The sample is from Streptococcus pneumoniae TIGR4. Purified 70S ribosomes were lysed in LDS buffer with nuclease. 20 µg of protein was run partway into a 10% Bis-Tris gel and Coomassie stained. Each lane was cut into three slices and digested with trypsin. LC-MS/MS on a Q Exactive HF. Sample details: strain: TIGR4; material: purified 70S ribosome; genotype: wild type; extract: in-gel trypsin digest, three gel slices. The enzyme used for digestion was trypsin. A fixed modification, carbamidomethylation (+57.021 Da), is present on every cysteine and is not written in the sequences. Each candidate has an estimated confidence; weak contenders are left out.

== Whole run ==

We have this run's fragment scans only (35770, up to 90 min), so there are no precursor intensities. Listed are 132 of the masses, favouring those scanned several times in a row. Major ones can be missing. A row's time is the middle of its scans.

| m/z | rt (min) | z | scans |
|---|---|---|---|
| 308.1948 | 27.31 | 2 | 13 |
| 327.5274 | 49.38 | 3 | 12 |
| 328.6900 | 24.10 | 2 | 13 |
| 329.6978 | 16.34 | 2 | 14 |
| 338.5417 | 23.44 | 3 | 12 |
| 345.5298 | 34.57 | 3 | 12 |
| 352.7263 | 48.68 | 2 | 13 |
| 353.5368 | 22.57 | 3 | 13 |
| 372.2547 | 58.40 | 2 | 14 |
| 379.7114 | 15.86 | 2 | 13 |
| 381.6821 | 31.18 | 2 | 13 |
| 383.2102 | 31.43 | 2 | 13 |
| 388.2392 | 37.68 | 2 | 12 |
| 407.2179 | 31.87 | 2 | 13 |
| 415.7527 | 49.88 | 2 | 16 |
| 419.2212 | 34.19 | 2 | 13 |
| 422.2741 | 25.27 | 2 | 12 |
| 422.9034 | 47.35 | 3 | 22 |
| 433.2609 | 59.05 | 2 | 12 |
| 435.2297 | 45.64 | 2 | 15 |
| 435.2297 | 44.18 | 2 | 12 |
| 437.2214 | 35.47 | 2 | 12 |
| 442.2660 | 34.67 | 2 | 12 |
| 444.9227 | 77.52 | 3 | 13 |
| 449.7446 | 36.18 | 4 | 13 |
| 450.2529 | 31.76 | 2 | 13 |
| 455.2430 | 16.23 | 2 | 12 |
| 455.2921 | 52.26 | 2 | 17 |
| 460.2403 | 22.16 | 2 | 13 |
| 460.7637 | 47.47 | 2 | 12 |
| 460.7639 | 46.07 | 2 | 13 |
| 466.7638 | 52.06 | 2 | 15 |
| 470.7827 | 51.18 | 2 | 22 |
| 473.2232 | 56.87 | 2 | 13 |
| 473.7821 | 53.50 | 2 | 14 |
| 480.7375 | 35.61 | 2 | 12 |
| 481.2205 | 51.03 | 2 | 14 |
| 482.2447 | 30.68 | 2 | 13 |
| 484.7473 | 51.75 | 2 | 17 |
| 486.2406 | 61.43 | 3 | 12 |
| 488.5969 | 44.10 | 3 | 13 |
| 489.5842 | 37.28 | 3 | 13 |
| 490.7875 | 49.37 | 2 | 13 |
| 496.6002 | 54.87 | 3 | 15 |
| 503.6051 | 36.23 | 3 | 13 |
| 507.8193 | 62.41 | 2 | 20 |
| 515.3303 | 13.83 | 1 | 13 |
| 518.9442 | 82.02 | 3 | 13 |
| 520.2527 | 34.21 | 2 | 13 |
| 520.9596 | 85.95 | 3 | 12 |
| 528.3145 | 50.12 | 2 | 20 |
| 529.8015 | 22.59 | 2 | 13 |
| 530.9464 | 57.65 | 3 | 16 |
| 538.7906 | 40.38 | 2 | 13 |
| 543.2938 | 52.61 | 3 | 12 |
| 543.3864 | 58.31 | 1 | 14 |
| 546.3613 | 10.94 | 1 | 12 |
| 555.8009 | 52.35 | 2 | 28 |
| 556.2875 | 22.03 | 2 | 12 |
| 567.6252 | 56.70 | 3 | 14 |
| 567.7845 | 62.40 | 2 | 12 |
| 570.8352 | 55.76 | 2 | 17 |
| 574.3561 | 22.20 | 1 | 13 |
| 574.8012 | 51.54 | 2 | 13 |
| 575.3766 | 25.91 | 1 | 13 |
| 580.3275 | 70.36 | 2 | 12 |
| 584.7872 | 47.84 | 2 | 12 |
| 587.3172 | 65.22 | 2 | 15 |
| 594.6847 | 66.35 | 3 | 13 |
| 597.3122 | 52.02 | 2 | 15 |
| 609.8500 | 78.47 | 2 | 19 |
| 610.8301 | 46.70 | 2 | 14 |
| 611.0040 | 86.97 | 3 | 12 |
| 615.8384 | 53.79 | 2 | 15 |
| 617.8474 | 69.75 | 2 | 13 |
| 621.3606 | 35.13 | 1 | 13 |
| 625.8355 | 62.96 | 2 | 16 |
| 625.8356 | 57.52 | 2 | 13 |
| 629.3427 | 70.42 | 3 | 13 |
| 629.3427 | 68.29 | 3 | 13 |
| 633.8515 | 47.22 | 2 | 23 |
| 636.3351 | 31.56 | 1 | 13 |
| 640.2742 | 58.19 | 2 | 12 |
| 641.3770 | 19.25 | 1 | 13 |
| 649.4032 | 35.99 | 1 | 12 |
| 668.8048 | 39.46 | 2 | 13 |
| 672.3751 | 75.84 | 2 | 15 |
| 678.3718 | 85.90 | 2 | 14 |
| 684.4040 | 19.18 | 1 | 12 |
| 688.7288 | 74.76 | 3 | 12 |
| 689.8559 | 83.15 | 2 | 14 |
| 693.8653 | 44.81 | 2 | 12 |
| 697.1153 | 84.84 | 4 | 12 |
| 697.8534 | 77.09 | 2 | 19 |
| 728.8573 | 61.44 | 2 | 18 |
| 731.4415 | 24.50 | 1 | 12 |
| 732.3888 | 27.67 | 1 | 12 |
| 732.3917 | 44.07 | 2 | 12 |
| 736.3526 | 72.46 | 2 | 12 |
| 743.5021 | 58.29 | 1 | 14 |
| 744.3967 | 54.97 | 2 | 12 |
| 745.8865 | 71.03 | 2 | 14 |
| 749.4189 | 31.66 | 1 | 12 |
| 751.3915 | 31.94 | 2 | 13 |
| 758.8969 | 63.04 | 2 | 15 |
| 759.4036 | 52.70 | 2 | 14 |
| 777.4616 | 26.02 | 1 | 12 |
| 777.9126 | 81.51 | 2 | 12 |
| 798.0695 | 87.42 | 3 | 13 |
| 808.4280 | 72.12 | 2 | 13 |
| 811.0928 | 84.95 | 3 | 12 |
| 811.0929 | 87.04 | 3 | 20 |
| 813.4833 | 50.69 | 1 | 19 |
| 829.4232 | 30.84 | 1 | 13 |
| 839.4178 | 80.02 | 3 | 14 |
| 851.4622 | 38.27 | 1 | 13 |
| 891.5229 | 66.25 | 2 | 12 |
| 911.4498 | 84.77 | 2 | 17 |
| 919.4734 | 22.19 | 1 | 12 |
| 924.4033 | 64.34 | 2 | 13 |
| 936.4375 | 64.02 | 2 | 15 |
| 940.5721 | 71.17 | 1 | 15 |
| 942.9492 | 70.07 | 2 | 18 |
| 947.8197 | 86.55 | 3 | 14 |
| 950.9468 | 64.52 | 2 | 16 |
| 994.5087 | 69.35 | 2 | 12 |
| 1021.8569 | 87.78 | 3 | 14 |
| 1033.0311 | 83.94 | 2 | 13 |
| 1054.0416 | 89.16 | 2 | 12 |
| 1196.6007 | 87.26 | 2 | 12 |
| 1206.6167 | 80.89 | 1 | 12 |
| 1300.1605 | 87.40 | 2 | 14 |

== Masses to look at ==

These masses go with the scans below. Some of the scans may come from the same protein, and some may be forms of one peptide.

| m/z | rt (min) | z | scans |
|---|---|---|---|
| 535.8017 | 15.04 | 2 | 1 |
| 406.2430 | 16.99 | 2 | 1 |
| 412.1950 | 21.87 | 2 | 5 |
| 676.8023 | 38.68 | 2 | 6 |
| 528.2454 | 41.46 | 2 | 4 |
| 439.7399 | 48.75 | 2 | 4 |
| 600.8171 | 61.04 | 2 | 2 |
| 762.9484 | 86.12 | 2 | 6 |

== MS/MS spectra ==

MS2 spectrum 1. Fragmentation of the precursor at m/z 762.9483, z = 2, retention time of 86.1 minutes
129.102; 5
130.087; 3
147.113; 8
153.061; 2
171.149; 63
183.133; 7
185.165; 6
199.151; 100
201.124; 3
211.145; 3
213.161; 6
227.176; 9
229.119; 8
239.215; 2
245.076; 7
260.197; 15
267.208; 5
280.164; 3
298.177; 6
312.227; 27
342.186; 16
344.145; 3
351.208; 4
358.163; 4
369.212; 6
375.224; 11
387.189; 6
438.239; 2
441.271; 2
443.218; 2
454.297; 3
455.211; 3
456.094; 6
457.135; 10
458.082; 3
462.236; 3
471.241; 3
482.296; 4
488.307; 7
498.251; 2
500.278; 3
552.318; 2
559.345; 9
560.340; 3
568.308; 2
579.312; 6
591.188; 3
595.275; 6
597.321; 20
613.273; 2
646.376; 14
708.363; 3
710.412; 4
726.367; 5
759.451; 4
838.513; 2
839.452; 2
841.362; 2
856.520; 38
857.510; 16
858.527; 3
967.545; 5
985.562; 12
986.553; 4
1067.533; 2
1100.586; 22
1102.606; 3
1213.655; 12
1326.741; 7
Peak identities: y(1)-H2O = 129.102 | y(1)-NH3 = 130.087 | y(1) = 147.113 | a(2) = 171.149 | VL-CO internal = 185.165 | LS internal = 201.124 | PL internal = 211.145 | VL internal = 213.161 | LL internal = 227.176 | LD internal = 229.119 | DE internal = 245.076 | y(2) = 260.197 | PLS-H2O internal = 280.164 | PLS internal = 298.177 | b(3) = 312.227 | LDE internal = 358.163 | PLSA internal = 369.212 | y(3) = 375.224 | SALD internal = 387.189 | VLLD internal = 441.271 | LDEP internal = 455.211 | LLDE internal = 471.241 | PLSAL internal = 482.296 | y(4) = 488.307 | y(5) = 559.345 | PLSALD internal = 597.321 | y(6) = 646.376 | y(7) = 759.451 | y(8)-H2O = 838.513 | y(8) = 856.520 | y(9)-H2O = 967.545 | y(9) = 985.562 | y(10) = 1100.586 | y(11) = 1213.655 | y(12) = 1326.741
Shortlist:
#1 VVLLDEPLSALDLK (confidence 99%)
From: Spermidine/putrescine import ATP-binding protein PotA (potA, Q97Q42)

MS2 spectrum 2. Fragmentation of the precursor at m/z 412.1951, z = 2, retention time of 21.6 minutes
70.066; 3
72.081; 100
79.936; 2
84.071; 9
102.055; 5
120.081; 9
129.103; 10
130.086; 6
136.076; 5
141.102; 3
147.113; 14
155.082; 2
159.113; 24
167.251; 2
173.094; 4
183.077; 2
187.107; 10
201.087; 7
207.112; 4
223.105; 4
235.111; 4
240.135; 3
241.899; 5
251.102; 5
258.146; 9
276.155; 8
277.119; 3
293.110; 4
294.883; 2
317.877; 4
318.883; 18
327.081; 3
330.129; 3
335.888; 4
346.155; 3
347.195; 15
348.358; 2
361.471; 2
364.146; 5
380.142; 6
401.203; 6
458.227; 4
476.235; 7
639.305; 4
Peak identities: no assignments
Shortlist: no peptide assigned

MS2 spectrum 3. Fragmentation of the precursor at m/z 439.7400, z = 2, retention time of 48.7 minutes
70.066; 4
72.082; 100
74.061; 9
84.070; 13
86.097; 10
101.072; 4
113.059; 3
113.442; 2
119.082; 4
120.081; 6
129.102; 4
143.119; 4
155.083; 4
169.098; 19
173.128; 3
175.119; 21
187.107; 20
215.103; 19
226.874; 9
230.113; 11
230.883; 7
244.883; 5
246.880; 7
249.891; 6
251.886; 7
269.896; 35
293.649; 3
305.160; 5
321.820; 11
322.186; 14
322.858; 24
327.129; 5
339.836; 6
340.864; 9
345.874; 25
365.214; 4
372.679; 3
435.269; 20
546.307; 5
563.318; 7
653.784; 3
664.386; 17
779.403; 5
Peak identities: imm. V = 72.082 | imm. T = 74.061 | imm. L/I = 86.097 | imm. Q = 101.072 | imm. F = 120.081 | y(1) = 175.119 | a(2) = 187.107 | b(2) = 215.103 | TQ internal = 230.113 | y(2)-NH3 = 305.160 | y(2) = 322.186 | y(3) = 435.269 | y(4)-NH3 = 546.307 | y(5) = 664.386 | y(6) = 779.403
Shortlist:
#1 VDTQLFR (confidence 98%)
From: Spermidine/putrescine import ATP-binding protein PotA (potA, Q97Q42)

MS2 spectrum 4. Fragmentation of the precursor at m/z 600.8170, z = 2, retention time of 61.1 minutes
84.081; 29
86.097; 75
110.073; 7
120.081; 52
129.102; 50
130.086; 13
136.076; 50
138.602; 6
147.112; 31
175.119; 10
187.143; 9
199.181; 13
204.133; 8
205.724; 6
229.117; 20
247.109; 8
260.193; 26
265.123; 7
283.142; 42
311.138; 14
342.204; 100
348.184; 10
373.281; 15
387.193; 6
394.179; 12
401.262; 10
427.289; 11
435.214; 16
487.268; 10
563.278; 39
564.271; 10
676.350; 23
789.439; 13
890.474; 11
Peak identities: imm. K-NH3 = 84.081 | imm. L/I = 86.097 | imm. F = 120.081 | y(1)-H2O = 129.102 | y(1)-NH3 = 130.086 | imm. Y = 136.076 | y(1) = 147.112 | y(2) = 204.133 | a(2) = 283.142 | b(2) = 311.138 | y(4) = 348.184 | b(3)-H2O = 394.179 | y(5) = 435.214 | y(7) = 563.278 | y(8) = 676.350 | y(9) = 789.439 | y(10) = 890.474
Shortlist:
#1 FYTLLGASGSGK (confidence 99%)
From: Spermidine/putrescine import ATP-binding protein PotA (potA, Q97Q42)

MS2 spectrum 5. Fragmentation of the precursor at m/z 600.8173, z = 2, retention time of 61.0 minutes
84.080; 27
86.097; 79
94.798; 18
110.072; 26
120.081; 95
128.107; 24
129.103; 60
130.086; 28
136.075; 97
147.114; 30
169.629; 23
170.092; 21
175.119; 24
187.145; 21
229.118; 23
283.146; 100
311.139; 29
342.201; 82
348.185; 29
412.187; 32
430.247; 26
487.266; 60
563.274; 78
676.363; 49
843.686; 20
Same precursor as scan 4 and at about the same time. The peaks in common include that scan's b(2), y(1), y(4), y(7) and y(8).
Peak identities: imm. K-NH3 = 84.080 | imm. L/I = 86.097 | imm. F = 120.081 | y(1)-H2O = 129.103 | y(1)-NH3 = 130.086 | imm. Y = 136.075 | y(1) = 147.114 | a(2) = 283.146 | b(2) = 311.139 | y(4) = 348.185 | b(3) = 412.187 | y(7) = 563.274 | y(8) = 676.363
Shortlist:
#1 FYTLLGASGSGK (confidence 99%)
From: Spermidine/putrescine import ATP-binding protein PotA (potA, Q97Q42)

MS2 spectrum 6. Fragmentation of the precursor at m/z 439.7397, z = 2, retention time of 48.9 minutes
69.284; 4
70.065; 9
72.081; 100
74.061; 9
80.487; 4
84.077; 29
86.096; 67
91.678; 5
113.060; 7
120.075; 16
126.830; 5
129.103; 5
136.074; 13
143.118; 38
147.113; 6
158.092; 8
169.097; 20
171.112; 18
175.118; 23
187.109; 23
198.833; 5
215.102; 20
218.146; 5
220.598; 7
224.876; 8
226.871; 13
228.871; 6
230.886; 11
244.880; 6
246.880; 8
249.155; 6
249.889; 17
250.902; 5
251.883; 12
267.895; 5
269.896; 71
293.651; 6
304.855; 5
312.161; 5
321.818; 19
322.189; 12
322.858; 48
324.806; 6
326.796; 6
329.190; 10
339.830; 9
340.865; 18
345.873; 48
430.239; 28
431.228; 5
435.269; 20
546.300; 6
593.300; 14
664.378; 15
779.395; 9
Same precursor as scan 3 and at about the same time. The peaks in common include scan 3's b(2), y(1), y(2), y(3), y(5) and y(6).
Peak identities: imm. V = 72.081 | imm. T = 74.061 | imm. L/I = 86.096 | y(1)-NH3 = 158.092 | y(1) = 175.118 | a(2) = 187.109 | b(2) = 215.102 | y(2) = 322.189 | precursor-NH3(2+) = 431.228 | y(3) = 435.269 | y(4)-NH3 = 546.300 | y(5) = 664.378 | y(6) = 779.395
Shortlist:
#1 VDTQLFR (confidence 98%)
From: Spermidine/putrescine import ATP-binding protein PotA (potA, Q97Q42)

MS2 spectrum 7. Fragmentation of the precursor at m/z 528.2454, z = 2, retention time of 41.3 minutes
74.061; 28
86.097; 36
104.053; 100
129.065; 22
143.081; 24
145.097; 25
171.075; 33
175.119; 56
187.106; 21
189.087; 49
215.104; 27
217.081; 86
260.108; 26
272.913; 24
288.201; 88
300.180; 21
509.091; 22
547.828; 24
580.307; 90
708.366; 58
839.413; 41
Peak identities: a(1) = 74.061 | imm. L/I = 86.097 | imm. M = 104.053 | y(1) = 175.119 | a(2) = 189.087 | b(2) = 217.081 | MQ internal = 260.108 | y(2) = 288.201 | y(4) = 580.307 | y(5) = 708.366 | y(6) = 839.413
Shortlist:
#1 TDMQYELR (confidence 99%)
From: Spermidine/putrescine import ATP-binding protein PotA (potA, Q97Q42)

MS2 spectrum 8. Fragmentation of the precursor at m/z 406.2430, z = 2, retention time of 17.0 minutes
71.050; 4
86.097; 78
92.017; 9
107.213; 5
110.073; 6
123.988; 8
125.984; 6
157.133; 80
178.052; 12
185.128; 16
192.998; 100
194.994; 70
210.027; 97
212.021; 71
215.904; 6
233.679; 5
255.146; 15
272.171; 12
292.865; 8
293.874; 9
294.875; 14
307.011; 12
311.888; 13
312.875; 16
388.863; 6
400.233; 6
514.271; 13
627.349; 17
Peak identities: imm. L/I = 86.097 | a(2) = 157.133 | b(2) = 185.128 | y(2)-NH3 = 255.146 | y(2) = 272.171 | y(3) = 400.233 | y(4) = 514.271 | y(5) = 627.349
Shortlist:
#1 AIINQPR (confidence 99%)
From: Spermidine/putrescine import ATP-binding protein PotA (potA, Q97Q42)

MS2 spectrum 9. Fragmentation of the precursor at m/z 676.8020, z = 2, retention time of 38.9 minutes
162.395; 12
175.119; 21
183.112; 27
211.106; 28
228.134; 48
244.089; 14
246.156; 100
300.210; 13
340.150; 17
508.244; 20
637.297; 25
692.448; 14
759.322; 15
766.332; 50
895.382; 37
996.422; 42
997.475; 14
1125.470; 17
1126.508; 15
Peak identities: y(1) = 175.119 | b(2)-NH3 = 211.106 | b(2) = 228.134 | y(2) = 246.156 | b(3)-NH3 = 340.150 | y(4) = 508.244 | y(5) = 637.297 | y(6) = 766.332 | y(7) = 895.382 | y(8) = 996.422 | y(9) = 1125.470
Shortlist:
#1 LNETEEEFDAR (confidence 99%)
From: Spermidine/putrescine import ATP-binding protein PotA (potA, Q97Q42)

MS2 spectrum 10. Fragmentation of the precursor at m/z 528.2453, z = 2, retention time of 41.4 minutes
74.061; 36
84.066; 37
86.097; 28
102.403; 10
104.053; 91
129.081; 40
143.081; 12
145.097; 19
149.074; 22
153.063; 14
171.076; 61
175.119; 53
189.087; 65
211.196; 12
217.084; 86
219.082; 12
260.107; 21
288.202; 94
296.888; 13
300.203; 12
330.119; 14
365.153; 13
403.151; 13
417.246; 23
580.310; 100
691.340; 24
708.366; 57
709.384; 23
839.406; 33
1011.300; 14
The same precursor as scan 7 and at about the same time. The peaks in common include scan 7's b(2), y(1), y(2), y(4), y(5) and y(6).
Peak identities: a(1) = 74.061 | imm. L/I = 86.097 | imm. M = 104.053 | y(1) = 175.119 | a(2) = 189.087 | b(2) = 217.084 | MQ internal = 260.107 | y(2) = 288.202 | y(3) = 417.246 | y(4) = 580.310 | y(5)-NH3 = 691.340 | y(5) = 708.366 | y(6) = 839.406
Shortlist:
#1 TDMQYELR (confidence 99%)
From: Spermidine/putrescine import ATP-binding protein PotA (potA, Q97Q42)

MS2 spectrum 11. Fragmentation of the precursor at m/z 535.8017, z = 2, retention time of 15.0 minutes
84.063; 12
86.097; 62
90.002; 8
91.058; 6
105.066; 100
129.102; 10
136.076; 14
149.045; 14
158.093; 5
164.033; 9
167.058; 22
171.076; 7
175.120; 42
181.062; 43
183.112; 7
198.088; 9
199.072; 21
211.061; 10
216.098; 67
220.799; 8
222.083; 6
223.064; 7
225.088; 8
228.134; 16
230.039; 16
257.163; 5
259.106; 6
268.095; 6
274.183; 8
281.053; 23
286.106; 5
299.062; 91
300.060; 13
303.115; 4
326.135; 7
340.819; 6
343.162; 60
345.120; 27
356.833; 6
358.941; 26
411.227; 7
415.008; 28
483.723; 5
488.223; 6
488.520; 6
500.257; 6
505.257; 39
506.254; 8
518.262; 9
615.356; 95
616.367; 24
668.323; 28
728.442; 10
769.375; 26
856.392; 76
Peak identities: imm. L/I = 86.097 | y(1)-NH3 = 158.093 | y(1) = 175.120 | b(2) = 228.134 | b(3)-NH3 = 326.135 | b(3) = 343.162 | y(5) = 615.356 | y(6) = 728.442
Shortlist:
#1 INDIPTNKR (confidence 95%)
From: Spermidine/putrescine import ATP-binding protein PotA (potA, Q97Q42)

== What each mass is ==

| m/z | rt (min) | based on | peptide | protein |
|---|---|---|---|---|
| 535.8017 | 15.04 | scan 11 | INDIPTNKR | potA |
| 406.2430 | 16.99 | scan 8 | AIINQPR | potA |
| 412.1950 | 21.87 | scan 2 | unassigned | - |
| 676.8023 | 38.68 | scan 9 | LNETEEEFDAR | potA |
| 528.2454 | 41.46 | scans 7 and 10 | TDMQYELR | potA |
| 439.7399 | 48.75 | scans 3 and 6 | VDTQLFR | potA |
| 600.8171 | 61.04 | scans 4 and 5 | FYTLLGASGSGK | potA |
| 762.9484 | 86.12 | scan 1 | VVLLDEPLSALDLK | potA |

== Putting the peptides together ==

- Scans 1, 3, 4, 5, 6, 7, 8, 9, 10 and 11: 7 peptides of Spermidine/putrescine import ATP-binding protein PotA (potA, Q97Q42). These scans cover residues 35-46, 71-79, 151-171, 174-181, 297-303 and 347-357 of its 385 residues.